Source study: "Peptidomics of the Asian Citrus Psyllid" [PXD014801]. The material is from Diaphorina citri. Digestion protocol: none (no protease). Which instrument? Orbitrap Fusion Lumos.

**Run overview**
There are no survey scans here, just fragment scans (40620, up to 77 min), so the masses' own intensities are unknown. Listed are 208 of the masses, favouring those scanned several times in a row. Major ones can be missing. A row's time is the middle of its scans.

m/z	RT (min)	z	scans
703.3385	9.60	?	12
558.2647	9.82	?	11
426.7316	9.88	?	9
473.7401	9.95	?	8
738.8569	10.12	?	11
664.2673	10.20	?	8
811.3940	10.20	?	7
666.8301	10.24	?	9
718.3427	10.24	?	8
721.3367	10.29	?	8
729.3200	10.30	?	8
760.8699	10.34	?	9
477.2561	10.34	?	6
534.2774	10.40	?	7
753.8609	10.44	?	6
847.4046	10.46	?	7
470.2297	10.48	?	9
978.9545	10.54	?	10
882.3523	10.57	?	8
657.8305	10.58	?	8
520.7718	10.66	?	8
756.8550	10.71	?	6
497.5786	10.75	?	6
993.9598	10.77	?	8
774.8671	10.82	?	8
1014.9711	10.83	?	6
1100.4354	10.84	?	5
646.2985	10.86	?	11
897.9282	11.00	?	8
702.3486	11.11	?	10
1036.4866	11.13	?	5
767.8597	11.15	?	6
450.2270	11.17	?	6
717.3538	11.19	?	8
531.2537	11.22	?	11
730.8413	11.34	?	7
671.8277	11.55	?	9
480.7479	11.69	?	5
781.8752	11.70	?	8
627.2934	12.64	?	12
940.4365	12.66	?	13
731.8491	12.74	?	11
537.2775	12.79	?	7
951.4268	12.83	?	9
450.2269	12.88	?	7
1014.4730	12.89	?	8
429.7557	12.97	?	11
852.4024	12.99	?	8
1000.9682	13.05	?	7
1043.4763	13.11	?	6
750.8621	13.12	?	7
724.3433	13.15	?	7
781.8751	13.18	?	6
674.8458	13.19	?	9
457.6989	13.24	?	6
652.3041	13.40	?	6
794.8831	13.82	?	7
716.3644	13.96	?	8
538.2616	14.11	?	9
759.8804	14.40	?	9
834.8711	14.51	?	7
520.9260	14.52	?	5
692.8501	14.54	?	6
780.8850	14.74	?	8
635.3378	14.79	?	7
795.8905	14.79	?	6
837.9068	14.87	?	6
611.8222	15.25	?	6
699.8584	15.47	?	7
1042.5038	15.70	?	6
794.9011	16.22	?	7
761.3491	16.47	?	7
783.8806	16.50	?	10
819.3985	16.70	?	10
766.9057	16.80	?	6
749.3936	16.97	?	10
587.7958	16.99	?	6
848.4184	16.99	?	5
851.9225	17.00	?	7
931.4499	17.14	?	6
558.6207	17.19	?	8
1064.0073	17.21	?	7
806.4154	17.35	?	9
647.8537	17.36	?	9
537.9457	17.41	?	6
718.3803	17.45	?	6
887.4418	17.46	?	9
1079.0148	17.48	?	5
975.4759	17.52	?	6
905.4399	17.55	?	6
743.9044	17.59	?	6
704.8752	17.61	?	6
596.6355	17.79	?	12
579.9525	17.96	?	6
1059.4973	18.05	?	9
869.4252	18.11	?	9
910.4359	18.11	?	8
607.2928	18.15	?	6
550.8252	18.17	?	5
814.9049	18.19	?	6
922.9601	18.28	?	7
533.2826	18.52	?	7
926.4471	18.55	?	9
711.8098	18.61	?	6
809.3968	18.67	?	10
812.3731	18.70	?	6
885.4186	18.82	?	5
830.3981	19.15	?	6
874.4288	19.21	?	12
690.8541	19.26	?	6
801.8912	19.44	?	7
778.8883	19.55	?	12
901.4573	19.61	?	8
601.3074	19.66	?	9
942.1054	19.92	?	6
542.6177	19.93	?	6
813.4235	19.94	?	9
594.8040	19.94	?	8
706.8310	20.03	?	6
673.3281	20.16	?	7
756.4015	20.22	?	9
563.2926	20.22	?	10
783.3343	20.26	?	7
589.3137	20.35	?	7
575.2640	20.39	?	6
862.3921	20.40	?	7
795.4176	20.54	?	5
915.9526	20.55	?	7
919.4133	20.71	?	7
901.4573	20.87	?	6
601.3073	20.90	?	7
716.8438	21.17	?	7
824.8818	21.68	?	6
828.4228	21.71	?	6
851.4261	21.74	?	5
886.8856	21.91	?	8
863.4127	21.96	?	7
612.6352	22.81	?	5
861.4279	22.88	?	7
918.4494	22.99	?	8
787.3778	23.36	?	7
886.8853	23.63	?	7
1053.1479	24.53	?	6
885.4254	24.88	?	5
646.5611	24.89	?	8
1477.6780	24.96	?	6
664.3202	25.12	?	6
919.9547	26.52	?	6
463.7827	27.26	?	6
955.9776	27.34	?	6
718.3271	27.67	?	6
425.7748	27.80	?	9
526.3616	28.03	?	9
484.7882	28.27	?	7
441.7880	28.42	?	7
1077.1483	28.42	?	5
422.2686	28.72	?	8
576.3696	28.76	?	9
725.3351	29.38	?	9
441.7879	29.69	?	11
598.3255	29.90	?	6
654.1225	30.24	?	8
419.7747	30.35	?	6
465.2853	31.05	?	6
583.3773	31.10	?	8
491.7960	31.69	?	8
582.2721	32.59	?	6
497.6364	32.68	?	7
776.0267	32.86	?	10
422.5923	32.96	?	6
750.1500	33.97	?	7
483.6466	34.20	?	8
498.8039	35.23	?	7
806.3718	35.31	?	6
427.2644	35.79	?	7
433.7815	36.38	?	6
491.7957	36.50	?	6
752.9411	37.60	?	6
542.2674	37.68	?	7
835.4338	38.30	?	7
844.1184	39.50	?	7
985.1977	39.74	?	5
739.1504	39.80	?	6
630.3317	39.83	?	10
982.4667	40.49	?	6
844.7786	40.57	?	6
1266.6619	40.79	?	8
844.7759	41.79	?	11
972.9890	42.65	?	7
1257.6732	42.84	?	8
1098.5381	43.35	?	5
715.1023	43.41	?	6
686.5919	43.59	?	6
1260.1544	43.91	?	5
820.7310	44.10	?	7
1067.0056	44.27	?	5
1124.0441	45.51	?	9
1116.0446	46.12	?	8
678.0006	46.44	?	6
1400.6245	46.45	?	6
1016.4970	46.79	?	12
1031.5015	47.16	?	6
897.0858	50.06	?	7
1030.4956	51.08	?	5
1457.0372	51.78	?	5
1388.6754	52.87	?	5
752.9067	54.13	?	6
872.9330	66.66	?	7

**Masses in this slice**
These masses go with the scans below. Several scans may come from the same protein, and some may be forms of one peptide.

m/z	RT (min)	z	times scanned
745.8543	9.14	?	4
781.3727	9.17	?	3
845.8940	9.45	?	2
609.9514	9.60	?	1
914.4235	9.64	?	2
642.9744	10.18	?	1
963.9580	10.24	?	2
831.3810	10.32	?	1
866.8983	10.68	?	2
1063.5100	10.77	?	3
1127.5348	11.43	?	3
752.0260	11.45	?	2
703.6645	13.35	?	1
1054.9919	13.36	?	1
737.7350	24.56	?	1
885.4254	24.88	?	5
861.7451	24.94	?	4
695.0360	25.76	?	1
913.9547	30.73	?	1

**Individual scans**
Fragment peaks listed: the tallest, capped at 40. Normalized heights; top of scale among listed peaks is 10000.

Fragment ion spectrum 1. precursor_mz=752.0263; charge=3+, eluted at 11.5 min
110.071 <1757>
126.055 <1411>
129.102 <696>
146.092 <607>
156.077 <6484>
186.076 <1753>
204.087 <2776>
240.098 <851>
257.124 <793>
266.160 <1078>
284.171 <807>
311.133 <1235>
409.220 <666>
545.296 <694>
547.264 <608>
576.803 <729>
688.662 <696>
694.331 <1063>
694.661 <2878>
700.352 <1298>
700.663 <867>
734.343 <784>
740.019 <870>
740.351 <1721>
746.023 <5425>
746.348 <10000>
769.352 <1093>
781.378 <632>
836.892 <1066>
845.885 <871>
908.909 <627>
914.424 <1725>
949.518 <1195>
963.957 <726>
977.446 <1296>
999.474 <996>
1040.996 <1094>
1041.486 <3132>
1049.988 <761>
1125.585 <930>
What each peak is: y1 +H (156.077), y2 +K (284.171), y14²⁺ (781.378), y15²⁺ +E (845.885), y16²⁺ +H (914.424), y17²⁺ +V (963.957), y18²⁺ +A (999.474), b2 +QQ (257.124), b19²⁺ (1049.988), y2-H2O (266.160), y15-H2O²⁺ (836.892), b2-NH3 (240.098), b3-NH3 (311.133), b4-H2O (409.220), b5-NH3 (547.264), b10-H2O (1041.486), b14-NH3²⁺ (769.352), b17-NH3²⁺ (908.909), b18-NH3²⁺ (977.446), b19-H2O²⁺ (1040.996), precursor-H2O³⁺ (746.023), precursor-NH3³⁺ (746.348), immonium H (110.071)
Best candidate: QQAVHEATGHKDHDHAAHKH (high, 90%)
From: Uncharacterized protein LOC108253232 (LOC108253232, A0A3Q0JB07)

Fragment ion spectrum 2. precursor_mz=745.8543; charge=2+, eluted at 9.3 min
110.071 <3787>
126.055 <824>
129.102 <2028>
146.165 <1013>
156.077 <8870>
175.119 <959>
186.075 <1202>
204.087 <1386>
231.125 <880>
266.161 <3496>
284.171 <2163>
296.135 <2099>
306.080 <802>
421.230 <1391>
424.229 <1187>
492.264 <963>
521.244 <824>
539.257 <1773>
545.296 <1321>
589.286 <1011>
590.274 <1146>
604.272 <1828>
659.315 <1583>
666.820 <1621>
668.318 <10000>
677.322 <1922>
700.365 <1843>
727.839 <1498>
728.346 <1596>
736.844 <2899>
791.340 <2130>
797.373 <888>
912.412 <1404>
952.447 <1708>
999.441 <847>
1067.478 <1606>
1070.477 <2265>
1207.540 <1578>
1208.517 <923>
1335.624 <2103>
Relative to scan 1, the neutral mass is about 763.36 Da lighter. Shared peaks include scan 1's y1 and y2. Moved by the same mass, divided by the ion's charge: that scan's b19²⁺ to 668.318 (b12²⁺ here).
What each peak is: y1 +H (156.077), y2 +K (284.171), y3 +H (421.230), y4 +A (492.264), y6 +HA (700.365), y8 +HD (952.447), y9 +D (1067.478), y11²⁺ +HK (666.820), b3 +TGH (296.135), b4 +K (424.229), b5 +D (539.257), b7 +HD (791.340), b9 +HA (999.441), b10 +A (1070.477), b11 +H (1207.540), b11²⁺ (604.272), b12 +K (1335.624), b12²⁺ (668.318), y2-H2O (266.161), y7-H2O (797.373), y10-H2O²⁺ (589.286), b5-H2O (521.244), b12-H2O²⁺ (659.315), precursor-H2O²⁺ (736.844), immonium H (110.071)
Best candidate: TGHKDHDHAAHKH (very high, 99%)
From: Uncharacterized protein LOC108253232 (LOC108253232, A0A3Q0JB07)

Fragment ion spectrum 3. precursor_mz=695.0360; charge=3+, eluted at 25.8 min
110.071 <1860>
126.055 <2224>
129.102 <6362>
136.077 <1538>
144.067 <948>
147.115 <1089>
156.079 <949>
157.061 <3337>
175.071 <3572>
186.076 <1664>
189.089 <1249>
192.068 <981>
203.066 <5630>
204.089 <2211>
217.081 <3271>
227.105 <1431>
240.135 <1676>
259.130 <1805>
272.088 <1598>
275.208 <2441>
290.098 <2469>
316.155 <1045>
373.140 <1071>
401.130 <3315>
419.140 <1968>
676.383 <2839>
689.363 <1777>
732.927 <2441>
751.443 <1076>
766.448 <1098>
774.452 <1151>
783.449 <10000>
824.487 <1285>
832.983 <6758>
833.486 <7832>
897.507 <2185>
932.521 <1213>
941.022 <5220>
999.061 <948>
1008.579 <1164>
What each peak is: y1 +K (147.115), y2 +K (275.208), y6 (751.443), y8 +EK (1008.579), y11²⁺ +NTK (676.383), y12²⁺ +I (732.927), y13²⁺ +T (783.449), y14²⁺ +V (832.983), y15²⁺ +E (897.507), y16²⁺ +S (941.022), b2 +SD (203.066), b3 +S (290.098), b4 +E (419.140), y1-H2O (129.102), y13-H2O²⁺ (774.452), b3-H2O (272.088), b4-H2O (401.130), a2 (175.071), precursor-NH3³⁺ (689.363), internal-SE-CO (189.089), internal-SE (217.081), y14²⁺ 13C (833.486)
Best candidate: SDSEVTINTKEKFTVEKK (very high, 99%)
From: Uncharacterized protein LOC113472388 (LOC113472388, A0A3Q0JHN8)

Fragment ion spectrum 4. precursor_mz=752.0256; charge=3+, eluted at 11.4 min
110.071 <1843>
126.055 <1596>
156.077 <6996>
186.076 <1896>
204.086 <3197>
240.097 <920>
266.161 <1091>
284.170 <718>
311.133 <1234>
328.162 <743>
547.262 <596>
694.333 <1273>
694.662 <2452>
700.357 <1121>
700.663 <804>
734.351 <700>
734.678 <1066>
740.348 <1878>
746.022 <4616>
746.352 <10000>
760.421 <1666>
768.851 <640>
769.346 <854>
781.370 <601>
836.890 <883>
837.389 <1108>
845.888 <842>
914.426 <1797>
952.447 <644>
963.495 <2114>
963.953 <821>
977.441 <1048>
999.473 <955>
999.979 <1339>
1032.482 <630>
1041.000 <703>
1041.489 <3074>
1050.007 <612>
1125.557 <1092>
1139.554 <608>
The same precursor as scan 1 and at about the same time. Recurring here: that scan's b19²⁺, y1, y2, y14²⁺, y15²⁺, y16²⁺, y17²⁺ and y18²⁺.
What each peak is: y1 +H (156.077), y2 +K (284.170), y6 (700.357), y8 +HD (952.447), y14²⁺ (781.370), y15²⁺ +E (845.888), y16²⁺ +H (914.426), y17²⁺ +V (963.953), y18²⁺ +A (999.473), b3 +QQA (328.162), b19²⁺ (1050.007), y2-H2O (266.161), y15-H2O²⁺ (836.890), b2-NH3 (240.097), b3-NH3 (311.133), b5-NH3 (547.262), b10-H2O (1041.489), b14-H2O²⁺ (768.851), b14-NH3²⁺ (769.346), b18-NH3²⁺ (977.441), b19-H2O²⁺ (1041.000), precursor-H2O³⁺ (746.022), precursor-NH3³⁺ (746.352), immonium H (110.071), y15-H2O²⁺ 13C (837.389), y18²⁺ 13C (999.979)
Best candidate: QQAVHEATGHKDHDHAAHKH (high, 90%)
From: Uncharacterized protein LOC108253232 (LOC108253232, A0A3Q0JB07)

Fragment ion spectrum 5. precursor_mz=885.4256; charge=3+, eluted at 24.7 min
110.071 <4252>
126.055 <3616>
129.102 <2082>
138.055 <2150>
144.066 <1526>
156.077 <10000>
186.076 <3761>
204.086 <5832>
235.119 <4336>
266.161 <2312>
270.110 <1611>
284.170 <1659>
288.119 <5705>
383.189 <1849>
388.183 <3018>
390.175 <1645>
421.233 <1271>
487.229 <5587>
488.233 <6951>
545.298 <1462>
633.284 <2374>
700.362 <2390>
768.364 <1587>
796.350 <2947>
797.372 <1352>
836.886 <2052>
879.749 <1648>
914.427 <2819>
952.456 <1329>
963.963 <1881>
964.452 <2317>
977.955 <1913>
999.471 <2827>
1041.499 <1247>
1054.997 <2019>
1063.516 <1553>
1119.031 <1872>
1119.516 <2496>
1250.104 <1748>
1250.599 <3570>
Compared with scan 1, the neutral mass is about 400.20 Da heavier. Recurring here: scan 1's y1, y2, y16²⁺, y17²⁺ and y18²⁺. Shifted by that mass, divided by the ion's charge: scan 1's b19²⁺ to 1250.104 (b23²⁺ here).
What each peak is: y1 +H (156.077), y2 +K (284.170), y3 +H (421.233), y6 +HAA (700.362), y8 +HD (952.456), y16²⁺ (914.427), y17²⁺ +V (963.963), y18²⁺ +A (999.471), y19²⁺ +Q (1063.516), b3 +ADT (288.119), b18²⁺ (977.955), b23²⁺ (1250.104), y2-H2O (266.161), y7-H2O (797.372), y15-H2O²⁺ (836.886), y19-NH3²⁺ (1054.997), y20-NH3²⁺ (1119.031), b3-H2O (270.110), b4-H2O (383.189), precursor-NH3³⁺ (879.749), immonium H (110.071), b23²⁺ 13C (1250.599)
Best candidate: ADTLQQAVHEATGHKDHDHAAHKH (high, 90%)
From: Uncharacterized protein LOC108253232 (LOC108253232, A0A3Q0JB07)

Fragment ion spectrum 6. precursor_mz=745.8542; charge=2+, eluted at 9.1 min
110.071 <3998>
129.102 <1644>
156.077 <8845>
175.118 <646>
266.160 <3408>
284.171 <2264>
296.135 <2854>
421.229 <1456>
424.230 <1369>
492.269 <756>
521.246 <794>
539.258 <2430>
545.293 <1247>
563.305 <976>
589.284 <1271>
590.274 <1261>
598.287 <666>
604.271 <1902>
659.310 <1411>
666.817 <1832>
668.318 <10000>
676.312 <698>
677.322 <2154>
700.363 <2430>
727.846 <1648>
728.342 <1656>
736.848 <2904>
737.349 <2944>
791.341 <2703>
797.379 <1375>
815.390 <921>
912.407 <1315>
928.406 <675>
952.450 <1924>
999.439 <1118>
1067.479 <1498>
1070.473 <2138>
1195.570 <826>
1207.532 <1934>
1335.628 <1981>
The same precursor as scan 2 and at about the same time. The peaks in common include scan 2's y1, y2, y3, y4, y6, y8, y9 and y11²⁺.
What each peak is: y1 +H (156.077), y2 +K (284.171), y3 +H (421.229), y4 +A (492.269), y5 +A (563.305), y6 +H (700.363), y7 +D (815.390), y8 +H (952.450), y9 +D (1067.479), y10 +K (1195.570), y10²⁺ (598.287), y11²⁺ +H (666.817), b3 +TGH (296.135), b4 +K (424.230), b5 +D (539.258), b6 +H (676.312), b7 +D (791.341), b8 +H (928.406), b9 +A (999.439), b10 +A (1070.473), b11 +H (1207.532), b11²⁺ (604.271), b12 +K (1335.628), b12²⁺ (668.318), y2-H2O (266.160), y7-H2O (797.379), y10-H2O²⁺ (589.284), b5-H2O (521.246), b12-H2O²⁺ (659.310), precursor-H2O²⁺ (736.848), immonium H (110.071), precursor-H2O²⁺ 13C (737.349)
Best candidate: TGHKDHDHAAHKH (very high, 99%)
From: Uncharacterized protein LOC108253232 (LOC108253232, A0A3Q0JB07)

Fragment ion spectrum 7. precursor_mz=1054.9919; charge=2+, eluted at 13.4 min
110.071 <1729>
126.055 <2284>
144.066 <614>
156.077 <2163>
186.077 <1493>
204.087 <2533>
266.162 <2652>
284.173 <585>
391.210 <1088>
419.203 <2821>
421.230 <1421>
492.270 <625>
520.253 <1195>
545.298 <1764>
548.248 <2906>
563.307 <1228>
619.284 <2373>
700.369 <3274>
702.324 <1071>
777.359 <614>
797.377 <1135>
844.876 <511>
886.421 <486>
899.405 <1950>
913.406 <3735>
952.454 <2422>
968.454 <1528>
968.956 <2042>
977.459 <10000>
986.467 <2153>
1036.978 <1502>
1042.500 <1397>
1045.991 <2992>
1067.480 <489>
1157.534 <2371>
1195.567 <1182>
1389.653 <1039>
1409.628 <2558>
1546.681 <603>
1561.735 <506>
Relative to scan 4, this peptide measures about 145.09 Da lighter. Shared peaks include scan 4's y1, y2, y6 and y8. Moved by the same mass, divided by the ion's charge: scan 4's b19²⁺ to 977.459 (b18²⁺ here).
What each peak is: y1 +H (156.077), y2 +K (284.173), y3 +H (421.230), y4 +A (492.270), y5 +A (563.307), y6 +H (700.369), y8 +HD (952.454), y9 +D (1067.480), y10 +K (1195.567), y12 +GH (1389.653), y14 +AT (1561.735), b4 (419.203), b5 +E (548.248), b6 +A (619.284), b8 +TG (777.359), b10 +HK (1042.500), b11 +D (1157.534), b13 +HD (1409.628), b14 +H (1546.681), b16²⁺ +AA (844.876), b17²⁺ +H (913.406), b18²⁺ +K (977.459), y2-H2O (266.162), y7-H2O (797.377), b7-H2O (702.324), b18-H2O²⁺ (968.454), b18-NH3²⁺ (968.956), a4 (391.210), a5 (520.253), precursor-H2O²⁺ (1045.991), immonium H (110.071)
Best candidate: (pyro)-QAVHEATGHKDHDHAAHKH (very high, 99%)
From: Uncharacterized protein LOC108253232 (LOC108253232, A0A3Q0JB07)

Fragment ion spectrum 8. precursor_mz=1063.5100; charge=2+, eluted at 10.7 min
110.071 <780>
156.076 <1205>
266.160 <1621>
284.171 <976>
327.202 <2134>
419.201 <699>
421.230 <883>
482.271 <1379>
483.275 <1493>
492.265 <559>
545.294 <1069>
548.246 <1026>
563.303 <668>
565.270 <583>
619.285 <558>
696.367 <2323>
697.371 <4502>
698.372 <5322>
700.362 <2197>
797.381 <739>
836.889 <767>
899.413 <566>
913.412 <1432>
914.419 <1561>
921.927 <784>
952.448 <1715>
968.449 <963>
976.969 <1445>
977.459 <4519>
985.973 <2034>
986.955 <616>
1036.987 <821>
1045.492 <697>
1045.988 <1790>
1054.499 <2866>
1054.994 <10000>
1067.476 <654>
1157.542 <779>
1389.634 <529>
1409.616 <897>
Relative to scan 7, this peptide measures about 17.04 Da heavier. Shared peaks include that scan's y2, y3, y4, y5, y6, y8, y9 and y12. Shifted by that mass, divided by the ion's charge: that scan's b17²⁺ to 921.927, b18²⁺ to 985.973.
What each peak is: y1 +H (156.076), y2 +K (284.171), y3 +H (421.230), y4 +A (492.265), y5 +A (563.303), y6 +H (700.362), y8 +HD (952.448), y9 +D (1067.476), y12 +GHK (1389.634), y16²⁺ (914.419), b5 (565.270), b17²⁺ (921.927), b18²⁺ +K (985.973), y2-H2O (266.160), y7-H2O (797.381), y15-H2O²⁺ (836.889), b4-NH3 (419.201), b5-NH3 (548.246), b6-NH3 (619.285), b11-NH3 (1157.542), b13-NH3 (1409.616), b18-H2O²⁺ (976.969), b18-NH3²⁺ (977.459), precursor-H2O²⁺ (1054.499), precursor-NH3²⁺ (1054.994), immonium H (110.071)
Best candidate: QAVHEATGHKDHDHAAHKH (very high, 99%)
From: Uncharacterized protein LOC108253232 (LOC108253232, A0A3Q0JB07)

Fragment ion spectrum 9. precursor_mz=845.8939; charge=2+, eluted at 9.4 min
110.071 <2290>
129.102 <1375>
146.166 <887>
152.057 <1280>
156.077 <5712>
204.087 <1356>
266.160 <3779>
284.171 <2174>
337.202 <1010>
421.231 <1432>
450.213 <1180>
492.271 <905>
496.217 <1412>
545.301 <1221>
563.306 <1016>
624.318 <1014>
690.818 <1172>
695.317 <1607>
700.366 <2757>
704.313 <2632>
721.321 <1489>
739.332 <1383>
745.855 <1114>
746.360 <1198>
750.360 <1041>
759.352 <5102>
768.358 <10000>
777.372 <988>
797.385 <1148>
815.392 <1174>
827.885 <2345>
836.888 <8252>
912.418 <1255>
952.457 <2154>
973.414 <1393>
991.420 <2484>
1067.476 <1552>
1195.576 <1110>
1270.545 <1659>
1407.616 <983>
Against scan 2, this peptide measures about 200.08 Da heavier. Recurring here: that scan's y1, y2, y3, y4, y6, y8 and y9. Shifted by that mass: scan 2's b3 to 496.217 (b5 here), b4 to 624.318 (b6 here), b5 to 739.332 (b7 here), b7 to 991.420 (b9 here), b10 to 1270.545 (b12 here).
What each peak is: y1 +H (156.077), y2 +K (284.171), y3 +H (421.231), y4 +A (492.271), y5 +A (563.306), y6 +H (700.366), y7 +D (815.392), y8 +H (952.457), y9 +D (1067.476), y10 +K (1195.576), y13²⁺ +TGH (745.855), b5 (496.217), b6 +K (624.318), b7 +D (739.332), b9 +HD (991.420), b12 +HAA (1270.545), b13 +H (1407.616), b13²⁺ (704.313), b14²⁺ +K (768.358), y2-H2O (266.160), y7-H2O (797.385), b7-H2O (721.321), b9-H2O (973.414), b14-H2O²⁺ (759.352), precursor-H2O²⁺ (836.888), internal-AHK (337.202), immonium H (110.071), y13²⁺ 13C (746.360)
Best candidate: EATGHKDHDHAAHKH (very high, 99%)
From: Uncharacterized protein LOC108253232 (LOC108253232, A0A3Q0JB07)

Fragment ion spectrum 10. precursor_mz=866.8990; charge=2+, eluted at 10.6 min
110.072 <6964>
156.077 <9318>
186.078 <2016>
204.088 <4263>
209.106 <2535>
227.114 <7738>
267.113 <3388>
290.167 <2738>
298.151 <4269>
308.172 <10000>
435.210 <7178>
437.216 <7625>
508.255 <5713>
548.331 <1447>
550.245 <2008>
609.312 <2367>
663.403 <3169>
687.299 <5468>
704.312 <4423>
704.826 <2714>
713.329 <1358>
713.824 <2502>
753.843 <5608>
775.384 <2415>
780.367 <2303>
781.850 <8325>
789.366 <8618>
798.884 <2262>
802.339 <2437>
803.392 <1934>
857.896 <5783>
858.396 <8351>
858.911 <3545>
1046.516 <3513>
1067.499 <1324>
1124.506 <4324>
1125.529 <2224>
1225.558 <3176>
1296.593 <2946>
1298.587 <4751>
What each peak is: y1 +H (156.077), y2 +A (227.114), y3 +A (298.151), y4 +H (435.210), y5 +D (550.245), y6 +H (687.299), y7 +D (802.339), y9 +HK (1067.499), y10 +G (1124.506), y11 +T (1225.558), y12 +A (1296.593), y13²⁺ +E (713.329), y14²⁺ +H (781.850), b3 +AVH (308.172), b4 +E (437.216), b5 +A (508.255), b6 +T (609.312), b8 +GH (803.392), b10 +KD (1046.516), b12 +HD (1298.587), b14²⁺ +HA (753.843), b15²⁺ +A (789.366), y2-H2O (209.106), y13-H2O²⁺ (704.312), b3-H2O (290.167), b15-H2O²⁺ (780.367), a8 (775.384), precursor-H2O²⁺ (857.896), precursor-NH3²⁺ (858.396), immonium H (110.072)
Best candidate: AVHEATGHKDHDHAAH (very high, 99%)
From: Uncharacterized protein LOC108253232 (LOC108253232, A0A3Q0JB07)

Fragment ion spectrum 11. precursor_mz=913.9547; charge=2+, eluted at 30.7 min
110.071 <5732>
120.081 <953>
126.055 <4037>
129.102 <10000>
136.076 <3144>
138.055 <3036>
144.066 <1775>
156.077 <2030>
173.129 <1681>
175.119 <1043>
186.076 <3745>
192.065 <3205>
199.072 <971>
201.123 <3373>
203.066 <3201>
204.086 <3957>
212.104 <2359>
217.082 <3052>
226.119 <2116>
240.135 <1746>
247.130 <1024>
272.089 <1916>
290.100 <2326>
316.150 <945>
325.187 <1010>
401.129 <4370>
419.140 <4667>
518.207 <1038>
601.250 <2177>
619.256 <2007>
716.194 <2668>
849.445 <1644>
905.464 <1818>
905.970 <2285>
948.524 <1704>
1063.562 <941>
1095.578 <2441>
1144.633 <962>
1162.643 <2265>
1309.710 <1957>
Relative to scan 3, this peptide measures about 256.19 Da lighter. The peaks in common include scan 3's b2, b3 and b4.
What each peak is: y2 +VE (247.130), y9 (1095.578), y11 +TI (1309.710), b2 +SD (203.066), b3 +S (290.100), b4 +E (419.140), b5 +V (518.207), b6 +T (619.256), b3-H2O (272.089), b4-H2O (401.129), b6-H2O (601.250), internal-SEV (316.150), immonium F (120.081)
Best candidate: SDSEVTINTKEKFTVE (high, 90%)
From: Uncharacterized protein LOC113472388 (LOC113472388, A0A3Q0JHN8)

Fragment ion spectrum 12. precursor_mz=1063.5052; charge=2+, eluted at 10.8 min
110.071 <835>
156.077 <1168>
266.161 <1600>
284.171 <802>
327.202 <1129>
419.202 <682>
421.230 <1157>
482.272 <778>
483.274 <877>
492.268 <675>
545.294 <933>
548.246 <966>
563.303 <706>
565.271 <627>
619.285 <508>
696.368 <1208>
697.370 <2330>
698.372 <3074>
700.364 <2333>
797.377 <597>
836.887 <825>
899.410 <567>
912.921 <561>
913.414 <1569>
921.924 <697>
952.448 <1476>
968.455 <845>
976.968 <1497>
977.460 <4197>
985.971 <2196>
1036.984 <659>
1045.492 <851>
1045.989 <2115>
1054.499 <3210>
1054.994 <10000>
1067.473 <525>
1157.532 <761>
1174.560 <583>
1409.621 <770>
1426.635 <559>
Same precursor as scan 8 and at about the same time. The peaks in common include that scan's y1, y2, y3, y4, y5, y6, y8 and y9.
What each peak is: y1 +H (156.077), y2 +K (284.171), y3 +H (421.230), y4 +A (492.268), y5 +A (563.303), y6 +H (700.364), y8 +HD (952.448), y9 +D (1067.473), b5 (565.271), b11 (1174.560), b13 +HD (1426.635), b17²⁺ (921.924), b18²⁺ +K (985.971), y2-H2O (266.161), y7-H2O (797.377), y15-H2O²⁺ (836.887), b4-NH3 (419.202), b5-NH3 (548.246), b6-NH3 (619.285), b11-NH3 (1157.532), b13-NH3 (1409.621), b17-H2O²⁺ (912.921), b18-H2O²⁺ (976.968), b18-NH3²⁺ (977.460), precursor-H2O²⁺ (1054.499), precursor-NH3²⁺ (1054.994), immonium H (110.071)
Best candidate: QAVHEATGHKDHDHAAHKH (very high, 99%)
From: Uncharacterized protein LOC108253232 (LOC108253232, A0A3Q0JB07)

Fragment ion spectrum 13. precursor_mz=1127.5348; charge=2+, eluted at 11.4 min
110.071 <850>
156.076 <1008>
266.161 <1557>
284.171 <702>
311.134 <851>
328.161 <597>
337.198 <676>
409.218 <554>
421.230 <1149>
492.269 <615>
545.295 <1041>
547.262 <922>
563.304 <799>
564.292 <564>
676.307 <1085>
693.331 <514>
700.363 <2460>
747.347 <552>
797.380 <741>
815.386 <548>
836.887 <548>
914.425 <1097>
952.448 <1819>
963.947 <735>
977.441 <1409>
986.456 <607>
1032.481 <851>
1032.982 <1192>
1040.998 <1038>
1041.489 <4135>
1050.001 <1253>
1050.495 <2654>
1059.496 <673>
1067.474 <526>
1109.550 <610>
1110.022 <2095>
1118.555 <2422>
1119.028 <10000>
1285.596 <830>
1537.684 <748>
The same neutral mass as scan 4, at another charge and at about the same time. Recurring here: that scan's b3, b19²⁺, y1, y2, y6, y8, y16²⁺ and y17²⁺.
What each peak is: y1 +H (156.076), y2 +K (284.171), y3 +H (421.230), y4 +A (492.269), y5 +A (563.304), y6 +H (700.363), y7 +D (815.386), y8 +H (952.448), y9 +D (1067.474), y16²⁺ (914.425), y17²⁺ +V (963.947), b3 +QQA (328.161), b5 +VH (564.292), b6 +E (693.331), b10 (1059.496), b19²⁺ (1050.001), y2-H2O (266.161), y7-H2O (797.380), y15-H2O²⁺ (836.887), b3-NH3 (311.134), b4-H2O (409.218), b5-NH3 (547.262), b6-NH3 (676.307), b7-NH3 (747.347), b10-H2O (1041.489), b12-NH3 (1285.596), b14-NH3 (1537.684), b18-NH3²⁺ (977.441), b19-H2O²⁺ (1040.998), precursor-NH3²⁺ (1119.028), internal-AHK (337.198), immonium H (110.071), b19²⁺ 13C (1050.495)
Best candidate: QQAVHEATGHKDHDHAAHKH (very high, 99%)
From: Uncharacterized protein LOC108253232 (LOC108253232, A0A3Q0JB07)

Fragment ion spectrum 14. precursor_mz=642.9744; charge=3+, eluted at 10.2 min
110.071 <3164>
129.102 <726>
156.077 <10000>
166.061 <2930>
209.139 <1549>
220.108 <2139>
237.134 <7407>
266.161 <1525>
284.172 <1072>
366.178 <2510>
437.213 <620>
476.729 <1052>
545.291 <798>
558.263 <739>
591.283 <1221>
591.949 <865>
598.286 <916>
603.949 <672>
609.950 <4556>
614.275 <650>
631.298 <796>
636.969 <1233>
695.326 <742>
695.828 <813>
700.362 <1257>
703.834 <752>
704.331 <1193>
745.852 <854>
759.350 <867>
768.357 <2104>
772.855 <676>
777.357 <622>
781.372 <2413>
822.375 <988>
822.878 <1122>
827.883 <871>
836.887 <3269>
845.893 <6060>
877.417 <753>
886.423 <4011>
Compared with scan 12, this peptide measures about 199.09 Da lighter. The peaks in common include that scan's y1, y2 and y6. Moved by the same mass, divided by the ion's charge: scan 12's b5 to 366.178 (b3 here), b17²⁺ to 822.375 (b15²⁺ here), b18²⁺ to 886.423 (b16²⁺ here).
What each peak is: y1 +H (156.077), y2 +K (284.172), y6 (700.362), y8²⁺ +HD (476.729), y10²⁺ +KD (598.286), y12²⁺ +GH (695.326), y13²⁺ +T (745.852), y14²⁺ +A (781.372), y15²⁺ +E (845.893), y16³⁺ +H (609.950), b2 +VH (237.134), b3 +E (366.178), b4 +A (437.213), b11²⁺ (614.275), b15²⁺ (822.375), b16²⁺ +K (886.423), y2-H2O (266.161), y14-NH3²⁺ (772.855), y15-H2O²⁺ (836.887), b16-H2O²⁺ (877.417), a2 (209.139), precursor-H2O³⁺ (636.969), immonium H (110.071), y12²⁺ 13C (695.828), b15²⁺ 13C (822.878)
Best candidate: VHEATGHKDHDHAAHKH (very high, 99%)
From: Uncharacterized protein LOC108253232 (LOC108253232, A0A3Q0JB07)

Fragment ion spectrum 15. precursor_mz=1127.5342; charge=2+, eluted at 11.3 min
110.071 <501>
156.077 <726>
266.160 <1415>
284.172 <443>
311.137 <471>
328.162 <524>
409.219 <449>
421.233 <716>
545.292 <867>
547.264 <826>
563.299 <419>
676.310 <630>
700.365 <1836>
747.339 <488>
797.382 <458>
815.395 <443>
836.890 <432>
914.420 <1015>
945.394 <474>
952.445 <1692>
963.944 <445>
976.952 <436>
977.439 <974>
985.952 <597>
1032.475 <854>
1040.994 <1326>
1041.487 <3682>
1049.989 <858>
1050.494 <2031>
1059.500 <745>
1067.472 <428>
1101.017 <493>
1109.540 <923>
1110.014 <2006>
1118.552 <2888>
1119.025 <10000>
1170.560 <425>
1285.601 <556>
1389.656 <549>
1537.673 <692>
The same neutral mass as scan 4, at another charge and at about the same time. Shared peaks include that scan's b3, b19²⁺, y1, y2, y6, y8, y16²⁺ and y17²⁺.
What each peak is: y1 +H (156.077), y2 +K (284.172), y3 +H (421.233), y5 +AA (563.299), y6 +H (700.365), y7 +D (815.395), y8 +H (952.445), y9 +D (1067.472), y12 +GHK (1389.656), y16²⁺ (914.420), y17²⁺ +V (963.944), b3 +QQA (328.162), b10 (1059.500), b18²⁺ (985.952), b19²⁺ +K (1049.989), y2-H2O (266.160), y7-H2O (797.382), y15-H2O²⁺ (836.890), b3-NH3 (311.137), b4-H2O (409.219), b5-NH3 (547.264), b6-NH3 (676.310), b7-NH3 (747.339), b10-H2O (1041.487), b11-NH3 (1170.560), b12-NH3 (1285.601), b14-NH3 (1537.673), b18-H2O²⁺ (976.952), b18-NH3²⁺ (977.439), b19-H2O²⁺ (1040.994), precursor-NH3²⁺ (1119.025), immonium H (110.071), b19²⁺ 13C (1050.494)
Best candidate: QQAVHEATGHKDHDHAAHKH (very high, 99%)
From: Uncharacterized protein LOC108253232 (LOC108253232, A0A3Q0JB07)

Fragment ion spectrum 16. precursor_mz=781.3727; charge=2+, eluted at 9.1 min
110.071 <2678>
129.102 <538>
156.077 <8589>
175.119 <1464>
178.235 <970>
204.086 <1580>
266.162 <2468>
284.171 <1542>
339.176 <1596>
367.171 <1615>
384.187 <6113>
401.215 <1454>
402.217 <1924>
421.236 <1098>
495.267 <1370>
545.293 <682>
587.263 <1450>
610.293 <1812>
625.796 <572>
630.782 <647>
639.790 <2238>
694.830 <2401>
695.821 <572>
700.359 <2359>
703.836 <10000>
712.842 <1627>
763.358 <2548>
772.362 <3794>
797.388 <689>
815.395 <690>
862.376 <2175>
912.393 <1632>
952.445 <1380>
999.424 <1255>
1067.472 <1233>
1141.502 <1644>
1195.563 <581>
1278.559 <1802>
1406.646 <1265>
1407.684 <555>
Against scan 2, this peptide measures about 71.04 Da heavier. Recurring here: scan 2's y1, y2, y3, y6, y8 and y9. Shifted by that mass: that scan's b3 to 367.171 (b4 here), b4 to 495.267 (b5 here), b5 to 610.293 (b6 here), b7 to 862.376 (b8 here), b10 to 1141.502 (b11 here).
What each peak is: y1 +H (156.077), y2 +K (284.171), y3 +H (421.236), y6 +HAA (700.359), y7 +D (815.395), y8 +H (952.445), y9 +D (1067.472), y10 +K (1195.563), b4 (367.171), b5 +K (495.267), b6 +D (610.293), b8 +HD (862.376), b9 +H (999.424), b11 +AA (1141.502), b12 +H (1278.559), b12²⁺ (639.790), b13 +K (1406.646), b13²⁺ (703.836), y2-H2O (266.162), y7-H2O (797.388), b12-H2O²⁺ (630.782), b13-H2O²⁺ (694.830), a4 (339.176), precursor-H2O²⁺ (772.362), immonium H (110.071)
Best candidate: ATGHKDHDHAAHKH (very high, 99%)
From: Uncharacterized protein LOC108253232 (LOC108253232, A0A3Q0JB07)

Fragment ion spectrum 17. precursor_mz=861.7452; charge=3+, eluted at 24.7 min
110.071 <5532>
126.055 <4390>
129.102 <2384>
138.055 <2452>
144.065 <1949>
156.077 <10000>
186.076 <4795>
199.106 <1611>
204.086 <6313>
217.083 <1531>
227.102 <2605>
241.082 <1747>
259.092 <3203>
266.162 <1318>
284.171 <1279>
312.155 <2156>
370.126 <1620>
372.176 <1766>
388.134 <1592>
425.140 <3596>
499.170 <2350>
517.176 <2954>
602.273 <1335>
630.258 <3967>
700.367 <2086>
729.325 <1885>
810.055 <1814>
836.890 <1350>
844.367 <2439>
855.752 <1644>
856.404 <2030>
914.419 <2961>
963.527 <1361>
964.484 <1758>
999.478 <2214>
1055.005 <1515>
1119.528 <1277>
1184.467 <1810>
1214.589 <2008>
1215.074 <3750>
Against scan 5, the neutral mass is about 71.04 Da lighter. Recurring here: that scan's y1, y2, y6, y16²⁺ and y18²⁺. Moved by the same mass, divided by the ion's charge: scan 5's b3 to 217.083 (b2 here), b23²⁺ to 1214.589 (b22²⁺ here).
What each peak is: y1 +H (156.077), y2 +K (284.171), y6 (700.367), y16²⁺ (914.419), y18²⁺ +AV (999.478), b2 +DT (217.083), b22²⁺ (1214.589), y2-H2O (266.162), y15-H2O²⁺ (836.890), y19-NH3²⁺ (1055.005), b3-H2O (312.155), precursor-H2O³⁺ (855.752), immonium H (110.071)
Best candidate: DTLQQAVHEATGHKDHDHAAHKH (high, 90%)
From: Uncharacterized protein LOC108253232 (LOC108253232, A0A3Q0JB07)

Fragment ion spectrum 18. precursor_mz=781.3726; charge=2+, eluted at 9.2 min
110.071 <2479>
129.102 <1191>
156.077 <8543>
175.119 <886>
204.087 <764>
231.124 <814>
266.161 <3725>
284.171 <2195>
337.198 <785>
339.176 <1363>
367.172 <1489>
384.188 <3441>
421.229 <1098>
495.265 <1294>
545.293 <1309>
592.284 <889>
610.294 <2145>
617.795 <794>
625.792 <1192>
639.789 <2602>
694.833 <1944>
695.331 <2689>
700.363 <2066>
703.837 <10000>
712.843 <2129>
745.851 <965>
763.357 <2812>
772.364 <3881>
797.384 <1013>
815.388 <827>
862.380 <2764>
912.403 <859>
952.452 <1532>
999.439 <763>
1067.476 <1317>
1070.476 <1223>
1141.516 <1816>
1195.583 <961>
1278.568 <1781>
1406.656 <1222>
Same precursor as scan 16 and at about the same time. Recurring here: that scan's b13²⁺, y1, y2, y3, y6, y7, y8 and y9.
What each peak is: y1 +H (156.077), y2 +K (284.171), y3 +H (421.229), y6 +HAA (700.363), y7 +D (815.388), y8 +H (952.452), y9 +D (1067.476), y12²⁺ +GHK (695.331), y13²⁺ +T (745.851), b4 (367.172), b5 +K (495.265), b6 +D (610.294), b8 +HD (862.380), b9 +H (999.439), b10 +A (1070.476), b11 +A (1141.516), b12 +H (1278.568), b12²⁺ (639.789), b13 +K (1406.656), b13²⁺ (703.837), y2-H2O (266.161), y7-H2O (797.384), b6-H2O (592.284), b13-H2O²⁺ (694.833), a4 (339.176), precursor-H2O²⁺ (772.364), internal-AHK (337.198), immonium H (110.071)
Best candidate: ATGHKDHDHAAHKH (very high, 99%)
From: Uncharacterized protein LOC108253232 (LOC108253232, A0A3Q0JB07)

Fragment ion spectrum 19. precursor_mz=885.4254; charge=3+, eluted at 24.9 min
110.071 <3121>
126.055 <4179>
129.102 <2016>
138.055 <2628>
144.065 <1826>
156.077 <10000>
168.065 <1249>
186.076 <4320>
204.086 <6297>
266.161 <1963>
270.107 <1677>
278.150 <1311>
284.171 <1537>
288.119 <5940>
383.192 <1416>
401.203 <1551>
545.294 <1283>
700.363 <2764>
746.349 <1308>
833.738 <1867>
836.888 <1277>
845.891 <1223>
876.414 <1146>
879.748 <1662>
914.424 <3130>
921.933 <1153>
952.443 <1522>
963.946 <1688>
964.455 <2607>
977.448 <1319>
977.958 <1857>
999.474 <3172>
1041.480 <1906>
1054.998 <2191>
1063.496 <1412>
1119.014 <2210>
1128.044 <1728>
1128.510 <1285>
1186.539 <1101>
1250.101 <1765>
The same precursor as scan 5 and at about the same time. Recurring here: that scan's y1, y2, y6, y8, y16²⁺, y17²⁺, y18²⁺ and y19²⁺.
What each peak is: y1 +H (156.077), y2 +K (284.171), y6 (700.363), y8 +HD (952.443), y15²⁺ (845.891), y16²⁺ +H (914.424), y17²⁺ +V (963.946), y18²⁺ +A (999.474), y19²⁺ +Q (1063.496), b3 +ADT (288.119), b4 +L (401.203), b18²⁺ (977.958), b23²⁺ (1250.101), y2-H2O (266.161), y15-H2O²⁺ (836.888), y19-NH3²⁺ (1054.998), y20-NH3²⁺ (1119.014), b3-H2O (270.107), b4-H2O (383.192), precursor-NH3³⁺ (879.748), immonium H (110.071), y17²⁺ 13C (964.455)
Best candidate: ADTLQQAVHEATGHKDHDHAAHKH (high, 90%)
From: Uncharacterized protein LOC108253232 (LOC108253232, A0A3Q0JB07)

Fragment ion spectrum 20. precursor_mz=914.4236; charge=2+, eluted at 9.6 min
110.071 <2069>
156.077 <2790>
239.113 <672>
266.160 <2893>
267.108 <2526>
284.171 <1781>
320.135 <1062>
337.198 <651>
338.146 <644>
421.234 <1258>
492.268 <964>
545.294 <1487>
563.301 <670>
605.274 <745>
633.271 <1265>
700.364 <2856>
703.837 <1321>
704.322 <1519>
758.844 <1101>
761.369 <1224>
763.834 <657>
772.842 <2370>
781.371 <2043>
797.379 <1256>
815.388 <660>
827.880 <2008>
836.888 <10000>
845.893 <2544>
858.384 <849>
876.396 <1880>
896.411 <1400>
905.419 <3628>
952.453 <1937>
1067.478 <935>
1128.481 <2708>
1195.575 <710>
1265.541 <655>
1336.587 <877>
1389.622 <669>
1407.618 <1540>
Against scan 14, the neutral mass is about 99.07 Da lighter. Shared peaks include that scan's y1, y2, y6, y14²⁺ and y15²⁺. Shifted by that mass, divided by the ion's charge: that scan's b3 to 267.108 (b2 here), b4 to 338.146 (b3 here), b15²⁺ to 772.842 (b14²⁺ here), b16²⁺ to 836.888 (b15²⁺ here).
What each peak is: y1 +H (156.077), y2 +K (284.171), y3 +H (421.234), y4 +A (492.268), y5 +A (563.301), y6 +H (700.364), y7 +D (815.388), y8 +H (952.453), y9 +D (1067.478), y10 +K (1195.575), y14²⁺ (781.371), y15²⁺ +E (845.893), b2 +HE (267.108), b3 +A (338.146), b6 +TGH (633.271), b7 +K (761.369), b8 +D (876.396), b10 +HD (1128.481), b11 +H (1265.541), b12 +A (1336.587), b13 +A (1407.618), b14²⁺ +H (772.842), b15²⁺ +K (836.888), y2-H2O (266.160), y7-H2O (797.379), b3-H2O (320.135), b8-H2O (858.384), b14-H2O²⁺ (763.834), b15-H2O²⁺ (827.880), a2 (239.113), precursor-H2O²⁺ (905.419), internal-AHK (337.198), immonium H (110.071)
Best candidate: HEATGHKDHDHAAHKH (very high, 99%)
From: Uncharacterized protein LOC108253232 (LOC108253232, A0A3Q0JB07)

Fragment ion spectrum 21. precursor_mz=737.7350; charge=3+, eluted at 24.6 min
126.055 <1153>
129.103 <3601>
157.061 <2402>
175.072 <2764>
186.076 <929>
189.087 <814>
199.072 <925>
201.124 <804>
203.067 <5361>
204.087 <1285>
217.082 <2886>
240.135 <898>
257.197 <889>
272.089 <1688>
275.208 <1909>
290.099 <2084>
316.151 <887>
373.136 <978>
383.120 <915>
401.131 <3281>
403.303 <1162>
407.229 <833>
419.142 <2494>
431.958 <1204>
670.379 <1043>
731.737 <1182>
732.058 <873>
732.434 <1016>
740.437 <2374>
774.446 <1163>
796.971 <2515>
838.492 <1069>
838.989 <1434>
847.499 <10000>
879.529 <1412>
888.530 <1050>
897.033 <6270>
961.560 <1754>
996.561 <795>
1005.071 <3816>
Against scan 3, this peptide measures about 128.10 Da heavier. The peaks in common include that scan's b2, b3, b4 and y2. Shifted by that mass, divided by the ion's charge: that scan's y6 to 879.529 (y7 here), y11²⁺ to 740.437 (y12²⁺ here), y12²⁺ to 796.971 (y13²⁺ here), y13²⁺ to 847.499 (y14²⁺ here), y14²⁺ to 897.033 (y15²⁺ here).
What each peak is: y2 +KK (275.208), y3 +K (403.303), y7 (879.529), y12²⁺ (740.437), y13²⁺ +I (796.971), y14²⁺ +T (847.499), y15²⁺ +V (897.033), y16²⁺ +E (961.560), y17²⁺ +S (1005.071), y17³⁺ (670.379), b2 +SD (203.067), b3 +S (290.099), b4 +E (419.142), y1-H2O (129.103), y2-H2O (257.197), y14-H2O²⁺ (838.492), y14-NH3²⁺ (838.989), y17-NH3²⁺ (996.561), b3-H2O (272.089), b4-H2O (401.131), a2 (175.072), precursor-H2O³⁺ (731.737), precursor-NH3³⁺ (732.058), internal-SE-CO (189.087), internal-SE-H2O (199.072), internal-VT (201.124), internal-SE (217.082), internal-SEV (316.151)
Best candidate: SDSEVTINTKEKFTVEKKK (very high, 99%)
From: Uncharacterized protein LOC113472388 (LOC113472388, A0A3Q0JHN8)

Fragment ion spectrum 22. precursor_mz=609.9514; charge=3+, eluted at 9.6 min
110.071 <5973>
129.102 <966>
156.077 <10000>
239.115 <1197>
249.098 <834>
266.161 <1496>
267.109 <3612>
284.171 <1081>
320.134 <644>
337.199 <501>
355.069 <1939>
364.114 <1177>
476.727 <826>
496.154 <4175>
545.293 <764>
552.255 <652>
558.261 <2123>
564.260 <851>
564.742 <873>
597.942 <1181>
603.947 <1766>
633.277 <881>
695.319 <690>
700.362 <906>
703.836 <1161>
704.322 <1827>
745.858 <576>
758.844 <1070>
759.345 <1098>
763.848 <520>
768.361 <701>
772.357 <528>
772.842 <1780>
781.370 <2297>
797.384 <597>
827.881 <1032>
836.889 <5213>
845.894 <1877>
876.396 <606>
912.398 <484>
Same neutral mass as scan 20, at another charge and at about the same time. The peaks in common include that scan's b8, b14²⁺, b15²⁺, y1, y2, y6, y14²⁺ and y15²⁺.
What each peak is: y1 +H (156.077), y2 +K (284.171), y6 (700.362), y8²⁺ +HD (476.727), y12²⁺ (695.319), y13²⁺ +T (745.858), y14²⁺ +A (781.370), y15²⁺ +E (845.894), y15³⁺ (564.260), b2 +HE (267.109), b6 (633.277), b8 +KD (876.396), b10²⁺ +HD (564.742), b14²⁺ (772.842), b15²⁺ +K (836.889), y2-H2O (266.161), y7-H2O (797.384), y14-H2O²⁺ (772.357), b2-H2O (249.098), b3-H2O (320.134), b15-H2O²⁺ (827.881), a2 (239.115), precursor-H2O³⁺ (603.947), internal-AHK (337.199), immonium H (110.071)
Best candidate: HEATGHKDHDHAAHKH (very high, 99%)
From: Uncharacterized protein LOC108253232 (LOC108253232, A0A3Q0JB07)

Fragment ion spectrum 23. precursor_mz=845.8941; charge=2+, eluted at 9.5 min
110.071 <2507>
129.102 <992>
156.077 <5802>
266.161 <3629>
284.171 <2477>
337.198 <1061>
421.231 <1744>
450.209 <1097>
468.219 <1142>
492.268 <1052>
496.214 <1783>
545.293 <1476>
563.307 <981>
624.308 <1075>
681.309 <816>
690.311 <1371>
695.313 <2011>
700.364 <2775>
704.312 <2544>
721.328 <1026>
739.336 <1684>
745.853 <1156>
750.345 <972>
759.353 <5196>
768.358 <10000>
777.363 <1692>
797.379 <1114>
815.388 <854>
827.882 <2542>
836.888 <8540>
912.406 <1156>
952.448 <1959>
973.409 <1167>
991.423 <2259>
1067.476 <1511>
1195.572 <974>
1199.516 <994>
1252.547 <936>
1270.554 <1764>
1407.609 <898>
Same precursor as scan 9 and at about the same time. The peaks in common include scan 9's y4, y5, y6, y7, y8, y9, y10 and y13²⁺.
What each peak is: y1 +H (156.077), y2 +K (284.171), y3 +H (421.231), y4 +A (492.268), y5 +A (563.307), y6 +H (700.364), y7 +D (815.388), y8 +H (952.448), y9 +D (1067.476), y10 +K (1195.572), y13²⁺ +TGH (745.853), b5 (496.214), b6 +K (624.308), b7 +D (739.336), b9 +HD (991.423), b11 +HA (1199.516), b12 +A (1270.554), b13 +H (1407.609), b13²⁺ (704.312), b14²⁺ +K (768.358), y2-H2O (266.161), y7-H2O (797.379), y8-NH3²⁺ (468.219), b7-H2O (721.328), b9-H2O (973.409), b12-H2O (1252.547), b14-H2O²⁺ (759.353), precursor-H2O²⁺ (836.888), internal-AHK (337.198), immonium H (110.071)
Best candidate: EATGHKDHDHAAHKH (very high, 99%)
From: Uncharacterized protein LOC108253232 (LOC108253232, A0A3Q0JB07)

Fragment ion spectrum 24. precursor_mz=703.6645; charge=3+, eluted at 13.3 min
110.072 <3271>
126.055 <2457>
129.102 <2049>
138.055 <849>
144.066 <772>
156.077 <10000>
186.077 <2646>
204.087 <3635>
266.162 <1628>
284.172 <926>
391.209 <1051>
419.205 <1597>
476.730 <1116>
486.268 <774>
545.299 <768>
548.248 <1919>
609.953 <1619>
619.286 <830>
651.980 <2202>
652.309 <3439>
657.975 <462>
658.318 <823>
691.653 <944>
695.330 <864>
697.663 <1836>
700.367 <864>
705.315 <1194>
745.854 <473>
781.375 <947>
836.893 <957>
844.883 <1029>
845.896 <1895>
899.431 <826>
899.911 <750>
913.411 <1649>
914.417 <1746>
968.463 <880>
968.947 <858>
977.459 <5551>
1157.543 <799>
Same neutral mass as scan 7, in a different charge state and at about the same time. The peaks in common include that scan's b6, b11, b16²⁺, b17²⁺, b18²⁺, y1, y2 and y6.
What each peak is: y1 +H (156.077), y2 +K (284.172), y6 (700.367), y8²⁺ +HD (476.730), y12²⁺ (695.330), y13²⁺ +T (745.854), y14²⁺ +A (781.375), y15²⁺ +E (845.896), y16³⁺ +H (609.953), b4 (419.205), b5 +E (548.248), b6 +A (619.286), b9 +TGH (914.417), b11 +KD (1157.543), b13²⁺ +HD (705.315), b16²⁺ +HAA (844.883), b17²⁺ +H (913.411), b18²⁺ +K (977.459), y2-H2O (266.162), y15-H2O²⁺ (836.893), b18-H2O²⁺ (968.463), b18-NH3²⁺ (968.947), a4 (391.209), precursor-H2O³⁺ (697.663), immonium H (110.072)
Best candidate: (pyro)-QAVHEATGHKDHDHAAHKH (very high, 99%)
From: Uncharacterized protein LOC108253232 (LOC108253232, A0A3Q0JB07)

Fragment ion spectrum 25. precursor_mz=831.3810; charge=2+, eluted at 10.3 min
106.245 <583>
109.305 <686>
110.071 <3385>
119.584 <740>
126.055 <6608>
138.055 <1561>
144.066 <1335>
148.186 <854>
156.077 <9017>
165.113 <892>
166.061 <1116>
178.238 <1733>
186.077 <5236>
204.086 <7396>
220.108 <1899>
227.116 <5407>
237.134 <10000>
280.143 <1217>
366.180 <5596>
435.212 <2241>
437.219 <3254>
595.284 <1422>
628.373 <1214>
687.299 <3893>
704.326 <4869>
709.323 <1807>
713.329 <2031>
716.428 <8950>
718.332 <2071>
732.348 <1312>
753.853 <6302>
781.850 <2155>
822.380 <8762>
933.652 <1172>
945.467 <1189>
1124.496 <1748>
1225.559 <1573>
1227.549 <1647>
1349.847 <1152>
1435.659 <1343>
Compared with scan 10, the neutral mass is about 71.04 Da lighter. Shared peaks include that scan's y1, y2, y4, y6, y10, y11, y13²⁺ and y14²⁺. Moved by the same mass: scan 10's b3 to 237.134 (b2 here), b4 to 366.180 (b3 here), b5 to 437.219 (b4 here), b8 to 732.348 (b7 here), b12 to 1227.549 (b11 here).
What each peak is: y1 +H (156.077), y2 +A (227.116), y4 +HA (435.212), y6 +HD (687.299), y10 (1124.496), y11 +T (1225.559), y13²⁺ +EA (713.329), y14²⁺ +H (781.850), b2 +VH (237.134), b3 +E (366.180), b4 +A (437.219), b6 +TG (595.284), b7 +H (732.348), b11 (1227.549), b13 +HA (1435.659), b13²⁺ (718.332), b14²⁺ +A (753.853), y3-H2O (280.143), y13-H2O²⁺ (704.326), b13-H2O²⁺ (709.323), precursor-H2O²⁺ (822.380), immonium H (110.071)
Best candidate: VHEATGHKDHDHAAH (very high, 99%)
From: Uncharacterized protein LOC108253232 (LOC108253232, A0A3Q0JB07)

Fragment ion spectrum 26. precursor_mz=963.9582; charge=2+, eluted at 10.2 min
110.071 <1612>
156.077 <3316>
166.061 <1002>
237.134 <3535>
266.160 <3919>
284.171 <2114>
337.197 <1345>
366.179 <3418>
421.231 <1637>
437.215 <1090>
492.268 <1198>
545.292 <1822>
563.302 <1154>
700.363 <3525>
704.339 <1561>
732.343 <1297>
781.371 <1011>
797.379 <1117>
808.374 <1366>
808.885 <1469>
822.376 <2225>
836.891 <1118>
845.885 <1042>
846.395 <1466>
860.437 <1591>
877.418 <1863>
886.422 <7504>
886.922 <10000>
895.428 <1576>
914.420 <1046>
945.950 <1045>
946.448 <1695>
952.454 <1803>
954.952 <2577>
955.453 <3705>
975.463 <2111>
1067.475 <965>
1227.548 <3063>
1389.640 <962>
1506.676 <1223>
The same neutral mass as scan 14, at another charge and at about the same time. Shared peaks include scan 14's b4, b15²⁺, b16²⁺, y1, y2, y6, y14²⁺ and y15²⁺.
What each peak is: y1 +H (156.077), y2 +K (284.171), y3 +H (421.231), y4 +A (492.268), y5 +A (563.302), y6 +H (700.363), y8 +HD (952.454), y9 +D (1067.475), y12 +GHK (1389.640), y14²⁺ +AT (781.371), y15²⁺ +E (845.885), y16²⁺ +H (914.420), b2 +VH (237.134), b3 +E (366.179), b4 +A (437.215), b7 +TGH (732.343), b8 +K (860.437), b9 +D (975.463), b11 +HD (1227.548), b14 +HAA (1506.676), b15²⁺ +H (822.376), b16²⁺ +K (886.422), y2-H2O (266.160), y7-H2O (797.379), y15-H2O²⁺ (836.891), b16-H2O²⁺ (877.418), precursor-H2O²⁺ (954.952), precursor-NH3²⁺ (955.453), internal-AHK (337.197), immonium H (110.071), b16²⁺ 13C (886.922)
Best candidate: VHEATGHKDHDHAAHKH (very high, 99%)
From: Uncharacterized protein LOC108253232 (LOC108253232, A0A3Q0JB07)

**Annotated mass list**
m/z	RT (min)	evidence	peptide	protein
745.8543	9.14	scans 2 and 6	TGHKDHDHAAHKH	Uncharacterized protein LOC108253232 (A0A3Q0JB07)
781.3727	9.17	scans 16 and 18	ATGHKDHDHAAHKH	Uncharacterized protein LOC108253232 (A0A3Q0JB07)
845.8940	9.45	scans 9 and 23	EATGHKDHDHAAHKH	Uncharacterized protein LOC108253232 (A0A3Q0JB07)
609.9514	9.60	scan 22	HEATGHKDHDHAAHKH	Uncharacterized protein LOC108253232 (A0A3Q0JB07)
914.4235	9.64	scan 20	HEATGHKDHDHAAHKH	Uncharacterized protein LOC108253232 (A0A3Q0JB07)
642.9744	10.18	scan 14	VHEATGHKDHDHAAHKH	Uncharacterized protein LOC108253232 (A0A3Q0JB07)
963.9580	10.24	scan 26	VHEATGHKDHDHAAHKH	Uncharacterized protein LOC108253232 (A0A3Q0JB07)
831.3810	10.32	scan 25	VHEATGHKDHDHAAH	Uncharacterized protein LOC108253232 (A0A3Q0JB07)
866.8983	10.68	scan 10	AVHEATGHKDHDHAAH	Uncharacterized protein LOC108253232 (A0A3Q0JB07)
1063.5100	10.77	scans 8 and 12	QAVHEATGHKDHDHAAHKH	Uncharacterized protein LOC108253232 (A0A3Q0JB07)
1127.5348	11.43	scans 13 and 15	QQAVHEATGHKDHDHAAHKH	Uncharacterized protein LOC108253232 (A0A3Q0JB07)
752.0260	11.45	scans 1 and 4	QQAVHEATGHKDHDHAAHKH	Uncharacterized protein LOC108253232 (A0A3Q0JB07)
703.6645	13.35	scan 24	(pyro)-QAVHEATGHKDHDHAAHKH	Uncharacterized protein LOC108253232 (A0A3Q0JB07)
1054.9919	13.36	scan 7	(pyro)-QAVHEATGHKDHDHAAHKH	Uncharacterized protein LOC108253232 (A0A3Q0JB07)
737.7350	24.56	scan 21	SDSEVTINTKEKFTVEKKK	Uncharacterized protein LOC113472388 (A0A3Q0JHN8)
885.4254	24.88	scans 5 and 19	ADTLQQAVHEATGHKDHDHAAHKH	Uncharacterized protein LOC108253232 (A0A3Q0JB07)
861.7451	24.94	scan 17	DTLQQAVHEATGHKDHDHAAHKH	Uncharacterized protein LOC108253232 (A0A3Q0JB07)
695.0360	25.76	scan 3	SDSEVTINTKEKFTVEKK	Uncharacterized protein LOC113472388 (A0A3Q0JHN8)
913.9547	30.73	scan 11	SDSEVTINTKEKFTVE	Uncharacterized protein LOC113472388 (A0A3Q0JHN8)

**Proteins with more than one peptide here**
- Scans 1, 2, 4, 5, 6, 7, 8, 9, 10, 12, 13, 14, 15, 16, 17, 18, 19, 20, 22, 23, 24, 25 and 26: 11 peptides of Uncharacterized protein LOC108253232 (LOC108253232, A0A3Q0JB07). These scans cover residues 182-205 of its 205 residues.
- Scans 3, 11 and 21: 3 peptides of Uncharacterized protein LOC113472388 (LOC113472388, A0A3Q0JHN8). These scans cover residues 140-158 of its 233 residues.